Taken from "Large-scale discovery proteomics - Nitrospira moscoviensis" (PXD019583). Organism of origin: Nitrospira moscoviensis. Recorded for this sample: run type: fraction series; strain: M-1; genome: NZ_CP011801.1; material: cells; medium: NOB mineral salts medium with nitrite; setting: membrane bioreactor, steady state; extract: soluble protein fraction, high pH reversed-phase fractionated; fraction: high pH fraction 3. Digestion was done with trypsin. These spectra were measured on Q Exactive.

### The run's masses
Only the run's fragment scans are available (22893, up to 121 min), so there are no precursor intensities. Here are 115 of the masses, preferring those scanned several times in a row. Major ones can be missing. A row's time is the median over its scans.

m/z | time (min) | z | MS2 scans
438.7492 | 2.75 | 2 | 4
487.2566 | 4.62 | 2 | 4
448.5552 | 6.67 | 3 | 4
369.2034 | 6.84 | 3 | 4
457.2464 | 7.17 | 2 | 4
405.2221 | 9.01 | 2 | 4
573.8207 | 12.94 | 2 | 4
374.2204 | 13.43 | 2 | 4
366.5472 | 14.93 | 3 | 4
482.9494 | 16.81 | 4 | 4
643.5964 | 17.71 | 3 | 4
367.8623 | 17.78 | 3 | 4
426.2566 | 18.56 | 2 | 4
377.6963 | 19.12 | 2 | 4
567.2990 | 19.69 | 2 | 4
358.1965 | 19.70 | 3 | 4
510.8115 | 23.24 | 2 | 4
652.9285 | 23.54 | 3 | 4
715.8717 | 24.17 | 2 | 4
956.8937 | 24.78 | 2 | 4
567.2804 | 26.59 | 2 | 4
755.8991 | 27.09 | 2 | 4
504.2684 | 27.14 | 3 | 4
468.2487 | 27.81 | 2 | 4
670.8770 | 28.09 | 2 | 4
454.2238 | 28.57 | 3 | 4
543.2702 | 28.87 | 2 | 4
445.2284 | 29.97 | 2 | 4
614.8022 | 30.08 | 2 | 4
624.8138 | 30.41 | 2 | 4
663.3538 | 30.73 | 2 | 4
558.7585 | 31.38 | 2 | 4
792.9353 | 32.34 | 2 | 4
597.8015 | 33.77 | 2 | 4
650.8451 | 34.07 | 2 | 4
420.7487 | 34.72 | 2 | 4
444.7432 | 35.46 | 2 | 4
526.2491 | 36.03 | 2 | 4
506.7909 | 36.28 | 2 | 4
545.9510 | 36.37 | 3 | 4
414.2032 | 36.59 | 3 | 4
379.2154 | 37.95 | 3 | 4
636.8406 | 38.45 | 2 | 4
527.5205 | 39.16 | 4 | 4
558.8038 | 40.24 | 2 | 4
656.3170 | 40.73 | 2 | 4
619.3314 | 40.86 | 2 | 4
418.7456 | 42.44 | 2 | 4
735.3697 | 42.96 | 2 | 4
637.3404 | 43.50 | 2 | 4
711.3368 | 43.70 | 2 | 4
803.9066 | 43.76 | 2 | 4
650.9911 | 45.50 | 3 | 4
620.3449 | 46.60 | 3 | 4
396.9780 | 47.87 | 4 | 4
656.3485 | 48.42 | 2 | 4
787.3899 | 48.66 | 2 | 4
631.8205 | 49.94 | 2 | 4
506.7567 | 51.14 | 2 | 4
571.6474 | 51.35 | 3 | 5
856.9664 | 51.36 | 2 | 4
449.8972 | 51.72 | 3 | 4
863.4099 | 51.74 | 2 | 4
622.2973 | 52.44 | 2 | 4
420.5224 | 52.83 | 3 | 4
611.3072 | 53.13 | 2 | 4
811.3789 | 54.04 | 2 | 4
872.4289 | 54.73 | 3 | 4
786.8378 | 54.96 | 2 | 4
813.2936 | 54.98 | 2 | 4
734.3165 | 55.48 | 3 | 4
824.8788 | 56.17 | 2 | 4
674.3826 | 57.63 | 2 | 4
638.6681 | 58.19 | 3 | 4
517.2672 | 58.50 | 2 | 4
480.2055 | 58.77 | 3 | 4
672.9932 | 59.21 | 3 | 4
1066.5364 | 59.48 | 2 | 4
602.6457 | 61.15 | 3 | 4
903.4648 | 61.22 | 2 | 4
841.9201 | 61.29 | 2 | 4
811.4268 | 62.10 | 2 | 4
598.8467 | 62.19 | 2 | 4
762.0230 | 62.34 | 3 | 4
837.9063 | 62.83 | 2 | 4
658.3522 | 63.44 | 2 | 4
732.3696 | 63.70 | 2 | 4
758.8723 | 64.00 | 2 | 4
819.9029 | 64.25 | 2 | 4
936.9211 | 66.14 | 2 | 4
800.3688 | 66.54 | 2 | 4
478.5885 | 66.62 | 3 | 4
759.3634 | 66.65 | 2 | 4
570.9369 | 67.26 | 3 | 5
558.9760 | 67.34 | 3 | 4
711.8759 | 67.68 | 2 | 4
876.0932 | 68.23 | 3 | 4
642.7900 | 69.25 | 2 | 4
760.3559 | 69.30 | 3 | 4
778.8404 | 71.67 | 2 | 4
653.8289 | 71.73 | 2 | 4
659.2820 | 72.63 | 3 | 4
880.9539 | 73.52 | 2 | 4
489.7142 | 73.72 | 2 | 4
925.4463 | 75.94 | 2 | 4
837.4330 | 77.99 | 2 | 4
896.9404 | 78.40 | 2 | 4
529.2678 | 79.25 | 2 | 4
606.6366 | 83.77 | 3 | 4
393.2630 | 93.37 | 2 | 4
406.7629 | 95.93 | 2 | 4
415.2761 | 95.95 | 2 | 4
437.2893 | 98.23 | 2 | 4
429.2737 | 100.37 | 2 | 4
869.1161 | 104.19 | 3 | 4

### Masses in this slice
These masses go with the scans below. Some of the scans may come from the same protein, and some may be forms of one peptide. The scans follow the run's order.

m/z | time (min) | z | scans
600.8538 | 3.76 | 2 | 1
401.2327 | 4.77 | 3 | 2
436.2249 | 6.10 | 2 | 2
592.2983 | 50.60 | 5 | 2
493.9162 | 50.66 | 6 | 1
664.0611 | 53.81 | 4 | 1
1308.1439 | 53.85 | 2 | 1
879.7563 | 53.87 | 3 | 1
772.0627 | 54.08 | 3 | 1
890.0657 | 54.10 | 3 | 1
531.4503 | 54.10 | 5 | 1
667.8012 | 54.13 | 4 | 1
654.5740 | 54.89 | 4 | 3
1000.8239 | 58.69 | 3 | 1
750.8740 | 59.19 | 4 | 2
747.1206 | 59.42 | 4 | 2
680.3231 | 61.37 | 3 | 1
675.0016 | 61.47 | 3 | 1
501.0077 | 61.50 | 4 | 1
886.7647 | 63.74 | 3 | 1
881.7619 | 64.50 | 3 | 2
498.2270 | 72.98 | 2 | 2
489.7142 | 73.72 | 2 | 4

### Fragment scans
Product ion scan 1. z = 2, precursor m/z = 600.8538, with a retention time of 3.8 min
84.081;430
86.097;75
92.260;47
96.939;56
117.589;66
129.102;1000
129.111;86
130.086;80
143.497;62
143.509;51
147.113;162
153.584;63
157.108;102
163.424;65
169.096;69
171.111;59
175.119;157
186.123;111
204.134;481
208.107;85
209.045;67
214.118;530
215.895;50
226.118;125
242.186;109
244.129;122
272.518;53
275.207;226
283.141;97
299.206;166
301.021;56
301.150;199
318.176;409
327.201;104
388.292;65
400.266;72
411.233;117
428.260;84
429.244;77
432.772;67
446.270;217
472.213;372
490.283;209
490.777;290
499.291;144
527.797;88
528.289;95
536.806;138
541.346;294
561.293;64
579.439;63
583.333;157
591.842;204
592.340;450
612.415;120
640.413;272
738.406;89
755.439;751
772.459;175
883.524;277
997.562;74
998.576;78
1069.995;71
Call: RATVIVDKNGK
Probability correct: 99%
From: Peroxiredoxin (bcp2, A0A0K2GIB3)
What each peak is: 129.10 [y1-H2O]; 755.44 [b7]; 204.13 [y2]; 592.34 [parent-NH3^2]; 84.08 [Imm-K-NH3]; 318.18 [y3]; 541.35 [b5]; 490.78 [b9-NH3^2]; 883.52 [b8]; 640.41 [b6]; 446.27 [y4]; 490.28 [b9-H2O^2]; 591.84 [parent-H2O^2]; 301.15 [y3-NH3]; 147.11 [y1]; 499.29 [b9^2]; 244.13 [internal-DK]; 612.42 [a6]; 411.23 [b4-NH3]; 186.12 [y2-H2O]; 738.41 [b7-NH3]; 527.80 [b10^2]; 428.26 [b4]; 130.09 [y1-NH3]; 429.24 [y4-NH3]; 86.10 [Imm-L/I]; 400.27 [a4]; 561.29 [y5]

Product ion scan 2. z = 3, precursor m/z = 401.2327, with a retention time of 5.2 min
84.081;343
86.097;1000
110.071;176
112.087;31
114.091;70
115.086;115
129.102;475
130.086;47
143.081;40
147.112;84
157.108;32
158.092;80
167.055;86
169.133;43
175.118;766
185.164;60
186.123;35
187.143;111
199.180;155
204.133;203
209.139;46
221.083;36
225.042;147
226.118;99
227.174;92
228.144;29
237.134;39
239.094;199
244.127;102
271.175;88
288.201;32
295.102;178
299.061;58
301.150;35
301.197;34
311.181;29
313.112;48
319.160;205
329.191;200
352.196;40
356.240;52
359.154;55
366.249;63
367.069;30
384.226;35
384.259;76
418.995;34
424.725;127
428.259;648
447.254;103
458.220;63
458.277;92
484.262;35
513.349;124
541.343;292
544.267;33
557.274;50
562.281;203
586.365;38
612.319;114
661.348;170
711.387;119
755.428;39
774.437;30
Against scan 1, the neutral mass is about 0.98 Da heavier. Shared peaks include scan 1's b4, b5, y1 and y2. Moved by the same mass: scan 1's y3 to 319.16, y4 to 447.25, y5 to 562.28.
Call: RATVIVDKN(+0.98)GK
Probability correct: 99%
From: Peroxiredoxin (bcp2, A0A0K2GIB3)
What each peak is: 86.10 [Imm-L/I]; 428.26 [b4]; 129.10 [y1-H2O]; 84.08 [Imm-K-NH3]; 541.34 [b5]; 319.16 [y3]; 562.28 [y5]; 204.13 [y2]; 329.19 [b3]; 661.35 [y6]; 513.35 [a5]; 447.25 [y4]; 244.13 [internal-DK]; 271.18 [b5^2]; 147.11 [y1]; 458.22 [internal-VDKN(+0.98)]; 359.15 [internal-DKN(+0.98)]; 130.09 [y1-NH3]; 301.15 [y3-H2O]; 186.12 [y2-H2O]; 301.20 [a3]; 544.27 [y5-H2O]; 112.09 [Imm-R-NH3]; 774.44 [y7]; 311.18 [b3-H2O]; 228.14 [b2]

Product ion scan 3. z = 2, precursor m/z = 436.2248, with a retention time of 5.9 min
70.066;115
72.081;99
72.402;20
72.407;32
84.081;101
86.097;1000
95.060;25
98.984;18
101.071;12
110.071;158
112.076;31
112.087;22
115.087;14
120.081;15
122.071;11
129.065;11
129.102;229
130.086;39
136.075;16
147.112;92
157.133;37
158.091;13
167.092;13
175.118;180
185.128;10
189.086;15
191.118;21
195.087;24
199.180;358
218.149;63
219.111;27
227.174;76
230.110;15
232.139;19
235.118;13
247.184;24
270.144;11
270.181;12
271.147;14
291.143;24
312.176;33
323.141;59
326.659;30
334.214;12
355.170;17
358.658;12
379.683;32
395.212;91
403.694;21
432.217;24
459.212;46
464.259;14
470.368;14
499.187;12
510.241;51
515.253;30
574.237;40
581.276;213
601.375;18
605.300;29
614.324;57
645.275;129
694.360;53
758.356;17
Call: LLADM(+15.99)HR
Probability correct: 99%
From: Peroxiredoxin (bcp2, A0A0K2GIB3)
What each peak is: 86.10 [Imm-L/I]; 199.18 [a2]; 581.28 [y5-CH4SO]; 175.12 [y1]; 110.07 [Imm-H]; 645.28 [y5]; 395.21 [y3-CH4SO]; 227.17 [b2]; 323.14 [y5^2]; 694.36 [y6-CH4SO]; 510.24 [y4-CH4SO]; 459.21 [y3]; 574.24 [y4]; 157.13 [internal-LA-CO]; 312.18 [y2]; 379.68 [y6^2]; 291.14 [y5-CH4SO^2]; 112.09 [Imm-R-NH3]; 758.36 [y6]; 158.09 [y1-NH3]; 185.13 [internal-LA]

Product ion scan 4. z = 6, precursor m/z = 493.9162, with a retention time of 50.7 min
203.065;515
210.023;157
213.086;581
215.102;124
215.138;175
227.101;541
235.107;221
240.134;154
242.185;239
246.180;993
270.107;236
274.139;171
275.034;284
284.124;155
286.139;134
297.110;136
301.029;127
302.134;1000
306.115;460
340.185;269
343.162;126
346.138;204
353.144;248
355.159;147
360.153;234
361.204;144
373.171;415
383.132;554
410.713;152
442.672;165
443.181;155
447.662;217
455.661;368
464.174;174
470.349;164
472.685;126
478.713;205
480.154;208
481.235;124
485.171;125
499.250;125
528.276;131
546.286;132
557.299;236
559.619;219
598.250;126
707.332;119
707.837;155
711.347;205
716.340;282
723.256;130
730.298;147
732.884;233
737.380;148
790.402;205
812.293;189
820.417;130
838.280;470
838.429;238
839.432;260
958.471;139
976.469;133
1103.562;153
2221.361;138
Call: SDVAPEIKPGDTAPDFTLKDQDQKDVK picked at isotope +1
Probability correct: 90%
From: Peroxiredoxin (bcp2, A0A0K2GIB3)
What each peak is: 302.13 [b3]; 246.18 [y2]; 203.07 [b2]; 373.17 [b4]; 340.19 [internal-PEI]; 270.11 [internal-PGD]; 360.15 [internal-PDF]; 732.88 [y12^2]; 559.62 [y14^3]; 790.40 [y13^2]; 274.14 [a3]; 284.12 [b3-H2O]; 1103.56 [y9]; 355.16 [b4-H2O]; 361.20 [y3]; 286.14 [internal-DVA]

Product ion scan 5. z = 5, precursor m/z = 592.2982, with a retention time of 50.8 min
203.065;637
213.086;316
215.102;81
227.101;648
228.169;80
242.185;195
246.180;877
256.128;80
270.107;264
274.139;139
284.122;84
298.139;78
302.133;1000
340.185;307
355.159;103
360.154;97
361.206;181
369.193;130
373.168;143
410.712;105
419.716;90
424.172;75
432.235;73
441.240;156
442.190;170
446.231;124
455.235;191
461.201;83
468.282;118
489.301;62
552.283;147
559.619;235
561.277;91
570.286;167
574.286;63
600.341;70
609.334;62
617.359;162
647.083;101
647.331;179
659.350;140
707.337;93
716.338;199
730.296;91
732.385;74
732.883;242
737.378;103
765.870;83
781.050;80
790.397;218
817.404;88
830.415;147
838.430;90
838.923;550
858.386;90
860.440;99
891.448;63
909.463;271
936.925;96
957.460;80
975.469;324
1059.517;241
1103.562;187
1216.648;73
Call: SDVAPEIKPGDTAPDFTLKDQDQKDVK
Probability correct: 99%
From: Peroxiredoxin (bcp2, A0A0K2GIB3)
What each peak is: 302.13 [b3]; 246.18 [y2]; 227.10 [internal-PE]; 203.07 [b2]; 838.92 [y14^2]; 975.47 [y8]; 213.09 [internal-PD]; 340.19 [internal-PEI]; 270.11 [internal-PGD]; 732.88 [y12^2]; 1059.52 [y19^2]; 559.62 [y14^3]; 790.40 [y13^2]; 242.19 [internal-IK]; 1103.56 [y9]; 361.21 [y3]; 442.19 [internal-PGDTA]; 617.36 [y5]; 552.28 [y9^2]; 830.42 [y14-NH3^2]; 373.17 [b4]; 659.35 [y11^2]; 274.14 [a3]; 468.28 [internal-PEIK]; 355.16 [b4-H2O]; 860.44 [y7]; 360.15 [internal-PDF]; 284.12 [b3-H2O]; 461.20 [internal-PDFT]; 215.10 [internal-DV]; 228.17 [y2-H2O]; 957.46 [y8-H2O]; 298.14 [internal-APE]; 732.39 [y6]; 1216.65 [y10]; 574.29 [internal-PDFTL]; 489.30 [y4]

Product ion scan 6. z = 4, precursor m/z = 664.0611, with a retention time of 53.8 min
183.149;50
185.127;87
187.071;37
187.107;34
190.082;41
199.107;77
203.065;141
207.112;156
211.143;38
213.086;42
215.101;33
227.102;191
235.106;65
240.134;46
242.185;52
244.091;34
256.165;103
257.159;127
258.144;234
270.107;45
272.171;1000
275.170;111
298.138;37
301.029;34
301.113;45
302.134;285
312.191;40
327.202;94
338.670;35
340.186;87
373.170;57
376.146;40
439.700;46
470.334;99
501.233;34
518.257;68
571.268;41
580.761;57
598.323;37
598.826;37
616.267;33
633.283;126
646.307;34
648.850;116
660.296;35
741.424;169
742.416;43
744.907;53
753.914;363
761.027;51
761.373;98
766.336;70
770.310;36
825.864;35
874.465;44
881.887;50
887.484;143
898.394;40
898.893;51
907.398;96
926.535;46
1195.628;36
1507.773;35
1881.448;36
Call: SDVAPEIKPGDTAPDFTLKDQDQK + a calcium ion in place of two protons (+37.947 Da) (site open)
Probability correct: 40%
From: Peroxiredoxin (bcp2, A0A0K2GIB3), if the peptide is right
What each peak is: 302.13 [b3]; 258.14 [y2-NH3]; 203.07 [b2]; 257.16 [y2-H2O]; 633.28 [y5]; 275.17 [y2]; 761.37 [y6]; 907.40 [y16^2]; 340.19 [internal-PEI]; 766.34 [b15^2]; 518.26 [y4]; 373.17 [b4]; 898.89 [y16-NH3^2]; 761.03 [y20^3]; 881.89 [b17-NH3^2]; 874.47 [y7]; 898.39 [y16-H2O^2]; 298.14 [internal-APE]; 660.30 [b13^2]; 501.23 [y4-NH3]; 616.27 [y5-NH3]

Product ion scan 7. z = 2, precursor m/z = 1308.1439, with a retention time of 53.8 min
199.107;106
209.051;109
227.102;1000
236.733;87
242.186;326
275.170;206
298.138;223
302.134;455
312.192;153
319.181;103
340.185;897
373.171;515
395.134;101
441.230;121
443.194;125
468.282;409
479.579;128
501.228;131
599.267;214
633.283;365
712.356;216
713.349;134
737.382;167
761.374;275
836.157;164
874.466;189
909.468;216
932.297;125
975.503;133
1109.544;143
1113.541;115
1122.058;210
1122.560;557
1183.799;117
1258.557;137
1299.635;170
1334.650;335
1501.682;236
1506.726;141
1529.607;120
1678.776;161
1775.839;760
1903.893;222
Compared with scan 5, this peptide measures about 342.18 Da lighter. Recurring here: that scan's b3 and b4. Moved by the same mass: that scan's y5 to 275.17 (y2 here), y8 to 633.28 (y5 here), y9 to 761.37 (y6 here), y10 to 874.47 (y7 here).
Call: SDVAPEIKPGDTAPDFTLKDQDQK
Probability correct: 99%
From: Peroxiredoxin (bcp2, A0A0K2GIB3)
What each peak is: 227.10 [internal-PE]; 340.19 [internal-PEI]; 1775.84 [y16]; 1122.56 [y9]; 373.17 [b4]; 302.13 [b3]; 468.28 [internal-PEIK]; 633.28 [y5]; 1334.65 [y11]; 242.19 [internal-IK]; 761.37 [y6]; 298.14 [internal-APE]; 712.36 [b7]; 599.27 [b6]; 1122.06 [y20^2]; 275.17 [y2]; 874.47 [y7]; 1299.64 [parent-NH3^2]; 1678.78 [y15]; 1109.54 [b11]; 1506.73 [y13]; 975.50 [y8]; 501.23 [y4-NH3]; 1113.54 [b21^2]; 199.11 [internal-PE-CO]

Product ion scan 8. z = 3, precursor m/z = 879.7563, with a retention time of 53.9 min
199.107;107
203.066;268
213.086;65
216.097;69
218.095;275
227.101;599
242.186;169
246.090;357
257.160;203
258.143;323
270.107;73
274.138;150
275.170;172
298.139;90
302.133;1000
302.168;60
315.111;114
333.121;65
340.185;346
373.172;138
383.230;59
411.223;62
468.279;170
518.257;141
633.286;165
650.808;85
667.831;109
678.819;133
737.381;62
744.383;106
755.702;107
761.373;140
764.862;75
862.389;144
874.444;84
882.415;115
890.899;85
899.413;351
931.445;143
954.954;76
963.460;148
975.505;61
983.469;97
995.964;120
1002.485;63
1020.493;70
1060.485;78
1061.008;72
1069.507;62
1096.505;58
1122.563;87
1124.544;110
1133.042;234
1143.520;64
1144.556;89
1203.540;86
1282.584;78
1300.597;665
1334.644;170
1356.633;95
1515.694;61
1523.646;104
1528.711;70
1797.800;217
Compared with scan 7, this peptide measures about 21.97 Da heavier. Shared peaks include that scan's b3, b4, y2, y5, y6, y8 and y9. Moved by the same mass, divided by the ion's charge: that scan's b21^2 to 1124.54, y11 to 1356.63, y13 to 1528.71, y16 to 1797.80, y20^2 to 1133.04.
Call: SDVAPEIKPGDTAPDFTLKDQDQK + a sodium ion in place of a proton (+21.982 Da) (site open)
Probability correct: 90%
From: Peroxiredoxin (bcp2, A0A0K2GIB3)
What each peak is: 302.13 [b3]; 227.10 [internal-PE]; 899.41 [y16^2]; 340.19 [internal-PEI]; 258.14 [y2-NH3]; 203.07 [b2]; 1133.04 [y20^2]; 1797.80 [y16]; 257.16 [y2-H2O]; 275.17 [y2]; 468.28 [internal-PEIK]; 242.19 [internal-IK]; 633.29 [y5]; 274.14 [a3]; 963.46 [y17^2]; 518.26 [y4]; 761.37 [y6]; 373.17 [b4]; 678.82 [y11^2]; 882.42 [b17^2]; 1124.54 [b21^2]; 199.11 [internal-PE-CO]; 1356.63 [y11]; 298.14 [internal-APE]; 1122.56 [y9]; 890.90 [y16-NH3^2]; 954.95 [y17-NH3^2]; 764.86 [y13^2]; 270.11 [internal-PGD]; 1528.71 [y13]; 411.22 [internal-APEI]; 975.51 [y8]; 1515.69 [b15]

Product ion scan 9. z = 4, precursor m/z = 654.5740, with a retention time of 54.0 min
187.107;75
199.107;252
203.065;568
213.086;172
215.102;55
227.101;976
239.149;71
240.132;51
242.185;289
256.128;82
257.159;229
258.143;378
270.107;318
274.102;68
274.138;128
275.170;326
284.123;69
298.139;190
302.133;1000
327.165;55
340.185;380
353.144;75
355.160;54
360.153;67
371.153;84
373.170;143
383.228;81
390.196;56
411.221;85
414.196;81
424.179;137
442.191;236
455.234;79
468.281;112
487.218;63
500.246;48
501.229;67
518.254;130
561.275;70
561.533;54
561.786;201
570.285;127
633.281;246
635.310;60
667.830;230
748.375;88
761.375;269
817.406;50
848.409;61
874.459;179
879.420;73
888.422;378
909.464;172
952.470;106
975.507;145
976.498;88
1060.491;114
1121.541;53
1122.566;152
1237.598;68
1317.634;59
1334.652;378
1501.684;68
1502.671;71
Same neutral mass as scan 7, at another charge and at about the same time. The peaks in common include that scan's b4, y2, y5, y6, y7, y8, y9 and y11.
Call: SDVAPEIKPGDTAPDFTLKDQDQK
Probability correct: 99%
From: Peroxiredoxin (bcp2, A0A0K2GIB3)
What each peak is: 302.13 [b3]; 227.10 [internal-PE]; 203.07 [b2]; 340.19 [internal-PEI]; 1334.65 [y11]; 258.14 [y2-NH3]; 888.42 [y16^2]; 275.17 [y2]; 270.11 [internal-PGD]; 242.19 [internal-IK]; 761.38 [y6]; 199.11 [internal-PE-CO]; 633.28 [y5]; 442.19 [internal-PGDTA]; 667.83 [y11^2]; 257.16 [y2-H2O]; 561.79 [y9^2]; 298.14 [internal-APE]; 874.46 [y7]; 213.09 [internal-PD]; 1122.57 [y9]; 975.51 [y8]; 373.17 [b4]; 518.25 [y4]; 274.14 [a3]; 468.28 [internal-PEIK]; 952.47 [y17^2]; 976.50 [b10-H2O]; 748.38 [y20^3]; 411.22 [internal-APEI]; 371.15 [internal-PGDT]; 187.11 [internal-DV-CO]; 879.42 [y16-H2O^2]; 284.12 [b3-H2O]; 1237.60 [y10]; 274.10 [internal-GDT]; 501.23 [y4-NH3]; 360.15 [internal-PDF]; 635.31 [y17^3]; 1317.63 [y11-NH3]; 390.20 [y3]; 215.10 [internal-DV]; 355.16 [b4-H2O]; 500.25 [y4-H2O]

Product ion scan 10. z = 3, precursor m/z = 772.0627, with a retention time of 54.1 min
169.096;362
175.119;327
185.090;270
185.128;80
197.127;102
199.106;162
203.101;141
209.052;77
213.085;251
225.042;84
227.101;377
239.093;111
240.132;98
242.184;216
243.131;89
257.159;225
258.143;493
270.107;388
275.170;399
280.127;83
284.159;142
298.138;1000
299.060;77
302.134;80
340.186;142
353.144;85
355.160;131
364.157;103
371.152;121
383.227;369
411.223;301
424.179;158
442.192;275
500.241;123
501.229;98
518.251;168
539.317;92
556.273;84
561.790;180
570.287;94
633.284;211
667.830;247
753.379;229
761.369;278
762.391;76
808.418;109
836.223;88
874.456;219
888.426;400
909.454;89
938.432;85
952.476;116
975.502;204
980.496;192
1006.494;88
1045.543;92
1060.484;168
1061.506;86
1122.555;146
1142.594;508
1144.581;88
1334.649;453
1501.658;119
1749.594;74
Compared with scan 9, the neutral mass is about 301.10 Da lighter. The peaks in common include scan 9's y6, y7, y8, y9^2, y11, y11^2, y16^2 and y17^2.
Call: APEIKPGDTAPDFTLKDQDQK
Probability correct: 90%
From: Peroxiredoxin (bcp2, A0A0K2GIB3)
What each peak is: 298.14 [b3]; 258.14 [y2-NH3]; 1334.65 [y11]; 888.43 [y16^2]; 275.17 [y2]; 270.11 [internal-PGD]; 227.10 [internal-PE]; 383.23 [a4]; 169.10 [b2]; 411.22 [b4]; 761.37 [y6]; 442.19 [internal-PGDTA]; 185.09 [internal-PD-CO]; 213.09 [internal-PD]; 667.83 [y11^2]; 257.16 [y2-H2O]; 874.46 [y7]; 242.18 [internal-IK]; 633.28 [y5]; 975.50 [y8]; 980.50 [b10]; 561.79 [y9^2]; 518.25 [y4]; 199.11 [internal-PE-CO]; 340.19 [internal-PEI]; 500.24 [y4-H2O]; 371.15 [internal-PGDT]; 952.48 [y17^2]; 808.42 [b8]; 501.23 [y4-NH3]; 539.32 [b5]; 243.13 [internal-EI]; 909.45 [b9]; 280.13 [b3-H2O]

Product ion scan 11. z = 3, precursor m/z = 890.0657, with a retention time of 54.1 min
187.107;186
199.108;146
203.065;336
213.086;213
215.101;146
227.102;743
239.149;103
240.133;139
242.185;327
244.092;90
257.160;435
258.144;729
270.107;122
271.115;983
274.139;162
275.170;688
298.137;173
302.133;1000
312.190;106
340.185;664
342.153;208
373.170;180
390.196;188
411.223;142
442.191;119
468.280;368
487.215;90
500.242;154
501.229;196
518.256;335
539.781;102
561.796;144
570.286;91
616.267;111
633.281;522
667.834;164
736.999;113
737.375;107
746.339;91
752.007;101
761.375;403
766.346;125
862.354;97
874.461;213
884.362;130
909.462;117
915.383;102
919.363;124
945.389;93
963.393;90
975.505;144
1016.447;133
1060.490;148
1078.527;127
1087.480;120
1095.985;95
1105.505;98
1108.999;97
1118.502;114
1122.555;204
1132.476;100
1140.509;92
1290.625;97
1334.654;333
Compared with scan 7, the neutral mass is about 52.90 Da heavier. Shared peaks include that scan's b3, b4, y2, y5, y6, y7, y8 and y11.
Call: SDVAPEIKPGDTAPDFTLKDQDQK, carrying an iron(III) ion in place of three protons (+52.911 Da) at an undetermined site
Probability correct: 90%
From: Peroxiredoxin (bcp2, A0A0K2GIB3)
What each peak is: 302.13 [b3]; 258.14 [y2-NH3]; 275.17 [y2]; 633.28 [y5]; 257.16 [y2-H2O]; 761.38 [y6]; 203.07 [b2]; 518.26 [y4]; 1334.65 [y11]; 242.19 [internal-IK]; 874.46 [y7]; 213.09 [internal-PD]; 501.23 [y4-NH3]; 390.20 [y3]; 187.11 [internal-DV-CO]; 373.17 [b4]; 667.83 [y11^2]; 274.14 [a3]; 500.24 [y4-H2O]; 215.10 [internal-DV]; 561.80 [y9^2]; 975.51 [y8]; 270.11 [internal-PGD]; 442.19 [internal-PGDTA]; 244.09 [internal-DQ]; 487.22 [internal-KDQD]

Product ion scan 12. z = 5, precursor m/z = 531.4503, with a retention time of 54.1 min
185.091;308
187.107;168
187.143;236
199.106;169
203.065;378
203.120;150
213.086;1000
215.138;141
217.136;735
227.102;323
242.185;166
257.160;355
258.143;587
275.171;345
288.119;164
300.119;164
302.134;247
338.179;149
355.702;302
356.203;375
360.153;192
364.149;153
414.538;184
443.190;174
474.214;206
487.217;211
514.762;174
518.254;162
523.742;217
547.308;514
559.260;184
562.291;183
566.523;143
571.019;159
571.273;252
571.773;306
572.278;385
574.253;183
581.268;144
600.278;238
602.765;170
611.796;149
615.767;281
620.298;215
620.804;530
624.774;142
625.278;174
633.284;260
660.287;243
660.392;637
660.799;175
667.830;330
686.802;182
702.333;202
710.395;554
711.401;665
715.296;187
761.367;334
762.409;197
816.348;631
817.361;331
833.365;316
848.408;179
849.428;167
Call: SDVAPEIKPGDTAPDFTLKDQDQK, carrying a calcium ion in place of two protons (+37.947 Da) at an undetermined site
Probability correct: 40%
From: Peroxiredoxin (bcp2, A0A0K2GIB3), if the peptide is right
What each peak is: 258.14 [y2-NH3]; 203.07 [b2]; 257.16 [y2-H2O]; 275.17 [y2]; 761.37 [y6]; 667.83 [y11^2]; 615.77 [b12-H2O^2]; 633.28 [y5]; 302.13 [b3]; 660.29 [b13^2]; 574.25 [b11^2]; 625.28 [b12^2 13C]; 518.25 [y4]; 624.77 [b12^2]

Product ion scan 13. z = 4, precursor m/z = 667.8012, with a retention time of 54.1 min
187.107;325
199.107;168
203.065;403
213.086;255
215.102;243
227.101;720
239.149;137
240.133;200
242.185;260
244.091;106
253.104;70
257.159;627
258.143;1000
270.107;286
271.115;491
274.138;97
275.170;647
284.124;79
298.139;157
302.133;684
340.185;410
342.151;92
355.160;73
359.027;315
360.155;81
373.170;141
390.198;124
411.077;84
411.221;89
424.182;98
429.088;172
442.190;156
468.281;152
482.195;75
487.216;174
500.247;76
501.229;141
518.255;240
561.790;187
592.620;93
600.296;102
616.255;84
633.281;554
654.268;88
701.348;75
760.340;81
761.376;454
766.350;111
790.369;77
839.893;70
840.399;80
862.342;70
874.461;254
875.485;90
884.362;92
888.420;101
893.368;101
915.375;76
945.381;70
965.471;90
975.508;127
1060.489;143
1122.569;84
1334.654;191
Same neutral mass as scan 11, at another charge and at about the same time. Recurring here: scan 11's y3, y4, y5, y6, y7, y8, y9^2 and y11.
Call: SDVAPEIKPGDTAPDFTLKDQDQK, carrying an iron(III) ion in place of three protons (+52.911 Da) at an undetermined site
Probability correct: 90%
From: Peroxiredoxin (bcp2, A0A0K2GIB3)
What each peak is: 258.14 [y2-NH3]; 302.13 [b3]; 275.17 [y2]; 257.16 [y2-H2O]; 633.28 [y5]; 761.38 [y6]; 203.07 [b2]; 187.11 [internal-DV-CO]; 270.11 [internal-PGD]; 242.19 [internal-IK]; 213.09 [internal-PD]; 874.46 [y7]; 215.10 [internal-DV]; 518.26 [y4]; 1334.65 [y11]; 561.79 [y9^2]; 487.22 [internal-KDQD]; 442.19 [internal-PGDTA]; 501.23 [y4-NH3]; 373.17 [b4]; 975.51 [y8]; 390.20 [y3]; 244.09 [internal-DQ]; 888.42 [y16^2]; 274.14 [a3]; 592.62 [y16^3]; 616.26 [y5-NH3]; 1122.57 [y9]; 760.34 [b21^3]; 360.16 [internal-PDF]; 840.40 [y15^2 13C]; 284.12 [b3-H2O]; 500.25 [y4-H2O]; 355.16 [b4-H2O]; 839.89 [y15^2]

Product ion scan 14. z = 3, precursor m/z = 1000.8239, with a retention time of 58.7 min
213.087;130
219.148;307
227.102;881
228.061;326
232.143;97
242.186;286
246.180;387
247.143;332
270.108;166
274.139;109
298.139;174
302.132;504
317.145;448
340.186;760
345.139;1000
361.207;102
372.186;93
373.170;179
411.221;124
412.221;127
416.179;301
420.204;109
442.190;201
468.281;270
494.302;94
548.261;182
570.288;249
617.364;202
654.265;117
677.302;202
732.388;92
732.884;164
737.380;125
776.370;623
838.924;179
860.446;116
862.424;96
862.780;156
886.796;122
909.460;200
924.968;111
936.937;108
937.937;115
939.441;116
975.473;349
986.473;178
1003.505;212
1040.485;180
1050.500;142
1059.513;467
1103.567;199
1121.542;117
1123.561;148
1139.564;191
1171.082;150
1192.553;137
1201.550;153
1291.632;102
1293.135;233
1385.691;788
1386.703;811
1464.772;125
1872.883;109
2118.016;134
Compared with scan 5, this peptide measures about 43.00 Da heavier. The peaks in common include that scan's y5, y6, y7, y8, y9, y12^2, y14^2 and y19^2.
Call: (+43.01)-SDVAPEIKPGDTAPDFTLKDQDQKDVK
Probability correct: 85%
From: Peroxiredoxin (bcp2, A0A0K2GIB3)
What each peak is: 345.14 [b3]; 340.19 [internal-PEI]; 1059.51 [y19^2]; 317.15 [a3]; 246.18 [y2]; 975.47 [y8]; 228.06 [b2-H2O]; 416.18 [b4]; 468.28 [internal-PEIK]; 1293.14 [y23^2]; 617.36 [y5]; 442.19 [internal-PGDTA]; 1103.57 [y9]; 838.92 [y14^2]; 298.14 [internal-APE]; 270.11 [internal-PGD]; 732.88 [y12^2]; 1123.56 [y20^2]; 1050.50 [y19-H2O^2]; 1192.55 [b22^2]; 2118.02 [y19]; 1464.77 [y12]; 411.22 [internal-APEI]; 860.45 [y7]; 924.97 [y16^2]; 361.21 [y3]; 372.19 [internal-KDQ]; 732.39 [y6]

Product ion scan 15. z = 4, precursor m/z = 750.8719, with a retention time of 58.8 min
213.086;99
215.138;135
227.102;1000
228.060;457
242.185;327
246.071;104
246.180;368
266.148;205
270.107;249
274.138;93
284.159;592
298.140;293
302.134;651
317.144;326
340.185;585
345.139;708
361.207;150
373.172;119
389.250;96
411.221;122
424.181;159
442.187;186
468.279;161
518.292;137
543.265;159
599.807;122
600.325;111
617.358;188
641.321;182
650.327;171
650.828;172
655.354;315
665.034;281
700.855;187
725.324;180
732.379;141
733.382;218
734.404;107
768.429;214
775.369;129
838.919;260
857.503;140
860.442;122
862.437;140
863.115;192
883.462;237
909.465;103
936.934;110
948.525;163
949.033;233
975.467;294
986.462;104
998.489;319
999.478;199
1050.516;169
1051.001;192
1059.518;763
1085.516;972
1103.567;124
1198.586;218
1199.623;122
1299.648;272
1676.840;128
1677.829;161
Call: (+43.01)-SDVAPEIKPGDTAPDFTLKDQDQKDVK
Probability correct: 35%
From: Peroxiredoxin (bcp2, A0A0K2GIB3), if the peptide is right
What each peak is: 1059.52 [y19^2]; 345.14 [b3]; 340.19 [internal-PEI]; 228.06 [b2-H2O]; 246.18 [y2]; 317.14 [a3]; 975.47 [y8]; 298.14 [internal-APE]; 838.92 [y14^2]; 270.11 [internal-PGD]; 1051.00 [y19-NH3^2]; 617.36 [y5]; 442.19 [internal-PGDTA]; 1050.52 [y19-H2O^2]; 1677.83 [y14 13C]; 468.28 [internal-PEIK]; 361.21 [y3]; 732.38 [y6]; 862.44 [y23^3]; 1676.84 [y14]; 1103.57 [y9]; 1199.62 [y10-NH3]; 860.44 [y7]; 411.22 [internal-APEI]; 600.33 [y5-NH3]; 246.07 [b2]

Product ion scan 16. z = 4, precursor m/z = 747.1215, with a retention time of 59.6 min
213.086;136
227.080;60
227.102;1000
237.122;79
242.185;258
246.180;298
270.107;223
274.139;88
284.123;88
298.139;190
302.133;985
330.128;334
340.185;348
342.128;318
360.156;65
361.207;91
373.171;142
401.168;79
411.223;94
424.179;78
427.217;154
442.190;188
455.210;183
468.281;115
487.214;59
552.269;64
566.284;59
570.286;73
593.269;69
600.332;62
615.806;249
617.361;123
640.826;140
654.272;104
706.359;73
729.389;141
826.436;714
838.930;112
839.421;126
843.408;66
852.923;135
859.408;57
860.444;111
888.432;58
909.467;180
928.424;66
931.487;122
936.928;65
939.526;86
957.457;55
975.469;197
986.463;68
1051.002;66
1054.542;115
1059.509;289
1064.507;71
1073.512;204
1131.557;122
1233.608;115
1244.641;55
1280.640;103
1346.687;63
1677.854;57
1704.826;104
Against scan 5, the neutral mass is about 28.00 Da heavier. Recurring here: scan 5's b3, b4, y2, y3, y5, y7 and y8. Shifted by that mass, divided by the ion's charge: that scan's y9 to 1131.56, y9^2 to 566.28, y10 to 1244.64, y14^2 to 852.92, y19^2 to 1073.51.
Call: SDVAPEIKPGDTAPDFTLK(+27.99)DQDQKDVK
Probability correct: 90%
From: Peroxiredoxin (bcp2, A0A0K2GIB3)
What each peak is: 302.13 [b3]; 340.19 [internal-PEI]; 246.18 [y2]; 270.11 [internal-PGD]; 1073.51 [y19^2]; 975.47 [y8]; 298.14 [internal-APE]; 442.19 [internal-PGDTA]; 373.17 [b4]; 852.92 [y14^2]; 839.42 [y22^3]; 617.36 [y5]; 1131.56 [y9]; 468.28 [internal-PEIK]; 860.44 [y7]; 1704.83 [y14]; 411.22 [internal-APEI]; 361.21 [y3]; 274.14 [a3]; 284.12 [b3-H2O]; 1064.51 [y19-H2O^2]; 843.41 [y7-NH3]; 360.16 [internal-PDF]; 600.33 [y5-NH3]; 487.21 [internal-DQKD]; 566.28 [y9^2]; 888.43 [y15^2]; 1244.64 [y10]; 957.46 [y8-H2O]

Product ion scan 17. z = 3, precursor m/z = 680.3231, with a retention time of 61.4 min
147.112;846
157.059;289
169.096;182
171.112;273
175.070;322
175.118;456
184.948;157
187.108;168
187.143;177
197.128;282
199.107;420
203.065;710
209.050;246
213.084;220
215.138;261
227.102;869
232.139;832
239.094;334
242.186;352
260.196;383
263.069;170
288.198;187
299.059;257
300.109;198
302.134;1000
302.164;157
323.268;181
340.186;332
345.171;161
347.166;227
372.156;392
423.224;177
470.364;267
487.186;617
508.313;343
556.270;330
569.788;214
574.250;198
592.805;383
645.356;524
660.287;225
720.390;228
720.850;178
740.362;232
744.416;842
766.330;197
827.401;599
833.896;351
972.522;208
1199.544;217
Against scan 8, the neutral mass is about 598.30 Da lighter. Shared peaks include scan 8's b2 and b3. Moved by the same mass, divided by the ion's charge: scan 8's y20^2 to 833.90 (y15^2 here).
Call: SDVAPEIKPGDTAPDFTLK and a calcium ion in place of two protons (+37.947 Da), position not fixed by the fragments
Probability correct: 90%
From: Peroxiredoxin (bcp2, A0A0K2GIB3)
What each peak is: 302.13 [b3]; 147.11 [y1]; 203.07 [b2]; 260.20 [y2]; 242.19 [y2-H2O]; 833.90 [y15^2]; 508.31 [y4]; 340.19 [internal-PEI]; 175.07 [a2]; 720.39 [y6]; 660.29 [b13^2]; 574.25 [b11^2]; 766.33 [b15^2]; 720.85 [y13^2]

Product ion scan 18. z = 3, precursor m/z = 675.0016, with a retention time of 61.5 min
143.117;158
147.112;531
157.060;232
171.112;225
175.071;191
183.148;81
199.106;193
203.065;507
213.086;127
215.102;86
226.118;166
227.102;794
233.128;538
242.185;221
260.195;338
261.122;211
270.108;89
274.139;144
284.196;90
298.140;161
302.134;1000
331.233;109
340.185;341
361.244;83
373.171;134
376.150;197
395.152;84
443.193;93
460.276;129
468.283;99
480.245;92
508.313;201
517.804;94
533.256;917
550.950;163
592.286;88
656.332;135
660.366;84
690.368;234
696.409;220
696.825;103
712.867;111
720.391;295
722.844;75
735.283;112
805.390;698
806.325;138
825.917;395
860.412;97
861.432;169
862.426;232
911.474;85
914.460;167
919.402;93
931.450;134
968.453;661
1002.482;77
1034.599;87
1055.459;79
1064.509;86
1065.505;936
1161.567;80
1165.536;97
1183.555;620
Call: no reliable match

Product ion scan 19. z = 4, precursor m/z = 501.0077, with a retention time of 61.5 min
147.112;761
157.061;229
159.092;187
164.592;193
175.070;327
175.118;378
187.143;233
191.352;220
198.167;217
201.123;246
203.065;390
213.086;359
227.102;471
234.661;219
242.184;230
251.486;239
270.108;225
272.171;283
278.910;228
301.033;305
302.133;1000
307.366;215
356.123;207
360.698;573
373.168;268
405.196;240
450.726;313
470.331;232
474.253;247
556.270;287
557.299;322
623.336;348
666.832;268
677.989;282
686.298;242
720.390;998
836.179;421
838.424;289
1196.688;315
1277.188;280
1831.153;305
Against scan 17, the neutral mass is about 37.95 Da lighter. Recurring here: that scan's b2, b3, y1 and y6.
Call: SDVAPEIKPGDTAPDFTLK
Probability correct: 90%
From: Peroxiredoxin (bcp2, A0A0K2GIB3)
What each peak is: 302.13 [b3]; 720.39 [y6]; 147.11 [y1]; 360.70 [y6^2]; 203.07 [b2]; 623.34 [y5]; 175.07 [a2]; 373.17 [b4]; 242.18 [y2-H2O]; 270.11 [internal-PGD]

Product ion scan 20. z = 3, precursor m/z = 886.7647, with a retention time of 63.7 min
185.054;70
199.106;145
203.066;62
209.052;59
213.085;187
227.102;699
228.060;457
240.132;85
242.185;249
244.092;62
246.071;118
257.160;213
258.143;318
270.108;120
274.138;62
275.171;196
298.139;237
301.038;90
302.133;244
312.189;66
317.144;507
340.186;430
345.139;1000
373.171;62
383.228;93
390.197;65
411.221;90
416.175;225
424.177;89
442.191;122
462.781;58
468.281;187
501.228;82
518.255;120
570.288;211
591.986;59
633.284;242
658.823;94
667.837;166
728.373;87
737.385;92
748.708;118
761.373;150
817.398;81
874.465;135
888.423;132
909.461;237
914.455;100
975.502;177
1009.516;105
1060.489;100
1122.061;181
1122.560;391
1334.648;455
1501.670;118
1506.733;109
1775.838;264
Compared with scan 7, the neutral mass is about 43.00 Da heavier. Shared peaks include scan 7's y6, y7, y8, y9, y11, y13, y16 and y20^2. Moved by the same mass: scan 7's b3 to 345.14, b4 to 416.18.
Call: (+43.01)-SDVAPEIKPGDTAPDFTLKDQDQK
Probability correct: 90%
From: Peroxiredoxin (bcp2, A0A0K2GIB3)
What each peak is: 345.14 [b3]; 227.10 [internal-PE]; 317.14 [y5^2]; 228.06 [b2-H2O]; 1334.65 [y11]; 340.19 [internal-PEI]; 1122.56 [y9]; 258.14 [y2-NH3]; 1775.84 [y16]; 242.19 [internal-IK]; 633.28 [y5]; 298.14 [internal-APE]; 416.18 [b4]; 257.16 [y2-H2O]; 275.17 [y2]; 213.09 [internal-PD]; 468.28 [internal-PEIK]; 1122.06 [y20^2]; 975.50 [y8]; 667.84 [y11^2]; 761.37 [y6]; 199.11 [internal-PE-CO]; 874.47 [y7]; 888.42 [y16^2]; 442.19 [internal-PGDTA]; 270.11 [internal-PGD]; 518.26 [y4]; 246.07 [b2]; 1506.73 [y13]; 658.82 [y11-H2O^2]; 411.22 [internal-APEI]; 501.23 [y4-NH3]; 390.20 [y3]; 244.09 [internal-DQ]; 373.17 [y3-NH3]

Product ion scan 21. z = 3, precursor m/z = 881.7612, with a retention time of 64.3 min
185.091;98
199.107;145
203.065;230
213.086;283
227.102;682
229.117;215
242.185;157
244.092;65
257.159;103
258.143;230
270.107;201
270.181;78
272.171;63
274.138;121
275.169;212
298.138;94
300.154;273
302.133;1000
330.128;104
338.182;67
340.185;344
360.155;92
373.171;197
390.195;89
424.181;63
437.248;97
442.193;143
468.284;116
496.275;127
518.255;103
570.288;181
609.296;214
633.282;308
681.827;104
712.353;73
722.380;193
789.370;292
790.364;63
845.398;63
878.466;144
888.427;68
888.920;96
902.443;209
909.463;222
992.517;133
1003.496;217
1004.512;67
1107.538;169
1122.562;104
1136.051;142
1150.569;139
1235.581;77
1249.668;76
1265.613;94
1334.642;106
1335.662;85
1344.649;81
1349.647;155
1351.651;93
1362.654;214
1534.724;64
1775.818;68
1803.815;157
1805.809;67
Relative to scan 7, the neutral mass is about 27.99 Da heavier. The peaks in common include scan 7's b3, b4, b7, y2 and y5. Moved by the same mass: scan 7's y6 to 789.37, y7 to 902.44, y8 to 1003.50, y9 to 1150.57, y11 to 1362.65.
Call: SDVAPEIKPGDTAPDFTLK(+27.99)DQDQK
Probability correct: 90%
From: Peroxiredoxin (bcp2, A0A0K2GIB3)
What each peak is: 302.13 [b3]; 227.10 [internal-PE]; 340.19 [internal-PEI]; 633.28 [y5]; 789.37 [y6]; 213.09 [internal-PD]; 258.14 [y2-NH3]; 203.07 [b2]; 1003.50 [y8]; 1362.65 [y11]; 275.17 [y2]; 902.44 [y7]; 270.11 [internal-PGD]; 373.17 [b4]; 242.19 [internal-IK]; 1803.82 [y16]; 199.11 [internal-PE-CO]; 442.19 [internal-PGDTA]; 1136.05 [y20^2]; 1150.57 [y9]; 274.14 [a3]; 681.83 [y11^2]; 518.26 [y4]; 257.16 [y2-H2O]; 185.09 [internal-PD-CO]; 298.14 [internal-APE]; 1265.61 [y10]; 360.16 [internal-PDF]; 390.20 [y3]; 1344.65 [y11-H2O]; 270.18 [internal-LK(+27.99)]; 712.35 [b7]; 244.09 [internal-DQ]; 1534.72 [y13]

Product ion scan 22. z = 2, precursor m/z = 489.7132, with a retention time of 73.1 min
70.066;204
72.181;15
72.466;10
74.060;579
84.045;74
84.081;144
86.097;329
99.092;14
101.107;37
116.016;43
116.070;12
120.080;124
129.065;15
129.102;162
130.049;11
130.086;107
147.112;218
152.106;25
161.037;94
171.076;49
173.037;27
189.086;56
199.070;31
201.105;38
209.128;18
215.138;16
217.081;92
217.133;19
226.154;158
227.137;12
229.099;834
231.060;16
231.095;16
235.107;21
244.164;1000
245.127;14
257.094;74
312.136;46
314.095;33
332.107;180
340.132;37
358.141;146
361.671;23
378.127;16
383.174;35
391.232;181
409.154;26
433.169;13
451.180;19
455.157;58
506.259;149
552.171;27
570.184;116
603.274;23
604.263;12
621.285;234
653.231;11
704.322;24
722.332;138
Call: C(+39.99)LTDDFPK
Probability correct: 75%
From: Peroxiredoxin (bcp2, A0A0K2GIB3), if the peptide is right
What each peak is: 244.16 [y2]; 229.10 [a2]; 74.06 [Imm-T]; 86.10 [Imm-L/I]; 621.29 [y5]; 147.11 [y1]; 70.07 [Imm-P]; 391.23 [y3]; 332.11 [internal-TDD]; 129.10 [y1-H2O]; 226.15 [y2-H2O]; 506.26 [y4]; 358.14 [b3]; 84.08 [Imm-K-NH3]; 722.33 [y6]; 120.08 [Imm-F]; 570.18 [b5-H2O]; 130.09 [y1-NH3]; 217.08 [internal-TD]; 257.09 [b2]; 455.16 [b4-H2O]; 189.09 [internal-TD-CO]; 116.02 [a1]; 101.11 [Imm-K]; 340.13 [b3-H2O]; 314.10 [internal-TDD-H2O]; 199.07 [internal-TD-H2O]; 704.32 [y6-H2O]; 361.67 [y6^2]; 603.27 [y5-H2O]; 217.13 [internal-FP-CO]; 215.14 [internal-LT]; 231.06 [internal-DD]; 378.13 [internal-DDF]; 245.13 [internal-FP]; 227.14 [y2-NH3]; 604.26 [y5-NH3]

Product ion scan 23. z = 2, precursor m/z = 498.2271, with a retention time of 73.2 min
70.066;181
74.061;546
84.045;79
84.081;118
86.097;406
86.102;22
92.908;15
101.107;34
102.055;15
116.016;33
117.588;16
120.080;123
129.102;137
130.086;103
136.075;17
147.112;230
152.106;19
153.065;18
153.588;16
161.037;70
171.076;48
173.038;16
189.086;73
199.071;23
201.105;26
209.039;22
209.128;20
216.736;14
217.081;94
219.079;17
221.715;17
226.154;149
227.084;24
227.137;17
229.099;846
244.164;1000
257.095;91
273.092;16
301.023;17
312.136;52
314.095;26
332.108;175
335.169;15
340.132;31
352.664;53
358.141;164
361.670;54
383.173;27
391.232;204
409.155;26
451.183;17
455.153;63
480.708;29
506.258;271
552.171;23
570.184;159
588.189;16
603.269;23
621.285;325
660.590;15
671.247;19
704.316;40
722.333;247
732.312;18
Call: C(+57.02)LTDDFPK
Probability correct: 99%
From: Peroxiredoxin (bcp2, A0A0K2GIB3)
What each peak is: 244.16 [y2]; 74.06 [Imm-T]; 86.10 [Imm-L/I]; 621.29 [y5]; 506.26 [y4]; 722.33 [y6]; 147.11 [y1]; 391.23 [y3]; 70.07 [Imm-P]; 332.11 [internal-TDD]; 226.15 [y2-H2O]; 129.10 [y1-H2O]; 120.08 [Imm-F]; 84.08 [Imm-K-NH3]; 130.09 [y1-NH3]; 217.08 [internal-TD]; 189.09 [internal-TD-CO]; 361.67 [y6^2]; 352.66 [y6-H2O^2]; 704.32 [y6-H2O]; 101.11 [Imm-K]; 314.10 [internal-TDD-H2O]; 603.27 [y5-H2O]; 199.07 [internal-TD-H2O]; 227.14 [y2-NH3]

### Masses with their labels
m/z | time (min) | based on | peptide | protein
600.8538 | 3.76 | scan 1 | RATVIVDKNGK | bcp2
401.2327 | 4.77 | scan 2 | RATVIVDKN(+0.98)GK | bcp2
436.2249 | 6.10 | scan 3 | LLADM(+15.99)HR | bcp2
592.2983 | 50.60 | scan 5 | SDVAPEIKPGDTAPDFTLKDQDQKDVK | bcp2
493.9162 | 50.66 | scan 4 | SDVAPEIKPGDTAPDFTLKDQDQKDVK picked at isotope +1 | bcp2
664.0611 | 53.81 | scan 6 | SDVAPEIKPGDTAPDFTLKDQDQK with a calcium ion in place of two protons (+37.947 Da); the site is not settled (only a guess) | bcp2, if the peptide is right
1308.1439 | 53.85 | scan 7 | SDVAPEIKPGDTAPDFTLKDQDQK | bcp2
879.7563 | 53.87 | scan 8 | SDVAPEIKPGDTAPDFTLKDQDQK with a sodium ion in place of a proton (+21.982 Da) (unlocalised) | bcp2
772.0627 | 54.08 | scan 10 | APEIKPGDTAPDFTLKDQDQK | bcp2
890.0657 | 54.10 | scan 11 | SDVAPEIKPGDTAPDFTLKDQDQK + an iron(III) ion in place of three protons (+52.911 Da) (site open) | bcp2
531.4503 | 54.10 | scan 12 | SDVAPEIKPGDTAPDFTLKDQDQK with a calcium ion in place of two protons (+37.947 Da); the site is not settled (only a guess) | bcp2, if the peptide is right
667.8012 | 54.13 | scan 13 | SDVAPEIKPGDTAPDFTLKDQDQK with an iron(III) ion in place of three protons (+52.911 Da) (unlocalised) | bcp2
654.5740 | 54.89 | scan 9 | SDVAPEIKPGDTAPDFTLKDQDQK | bcp2
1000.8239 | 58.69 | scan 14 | (+43.01)-SDVAPEIKPGDTAPDFTLKDQDQKDVK | bcp2
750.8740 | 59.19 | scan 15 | (+43.01)-SDVAPEIKPGDTAPDFTLKDQDQKDVK (only a guess) | bcp2, if the peptide is right
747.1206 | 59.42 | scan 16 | SDVAPEIKPGDTAPDFTLK(+27.99)DQDQKDVK | bcp2
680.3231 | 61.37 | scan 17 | SDVAPEIKPGDTAPDFTLK and a calcium ion in place of two protons (+37.947 Da), position not fixed by the fragments | bcp2
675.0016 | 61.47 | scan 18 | unlabelled | -
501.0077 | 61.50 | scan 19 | SDVAPEIKPGDTAPDFTLK | bcp2
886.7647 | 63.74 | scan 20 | (+43.01)-SDVAPEIKPGDTAPDFTLKDQDQK | bcp2
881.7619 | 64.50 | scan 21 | SDVAPEIKPGDTAPDFTLK(+27.99)DQDQK | bcp2
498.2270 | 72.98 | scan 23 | C(+57.02)LTDDFPK | bcp2
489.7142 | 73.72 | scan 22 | C(+39.99)LTDDFPK (uncertain) | bcp2, if the peptide is right

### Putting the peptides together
- Scans 1, 2, 3, 4, 5, 7, 8, 9, 10, 11, 13, 14, 16, 17, 19, 20, 21 and 23: 7 peptides of Peroxiredoxin (bcp2, A0A0K2GIB3). These scans cover residues 2-28, 57-64, 96-102 and 120-130 of its 156 residues. Scans 6, 12, 15 and 22 may belong here too.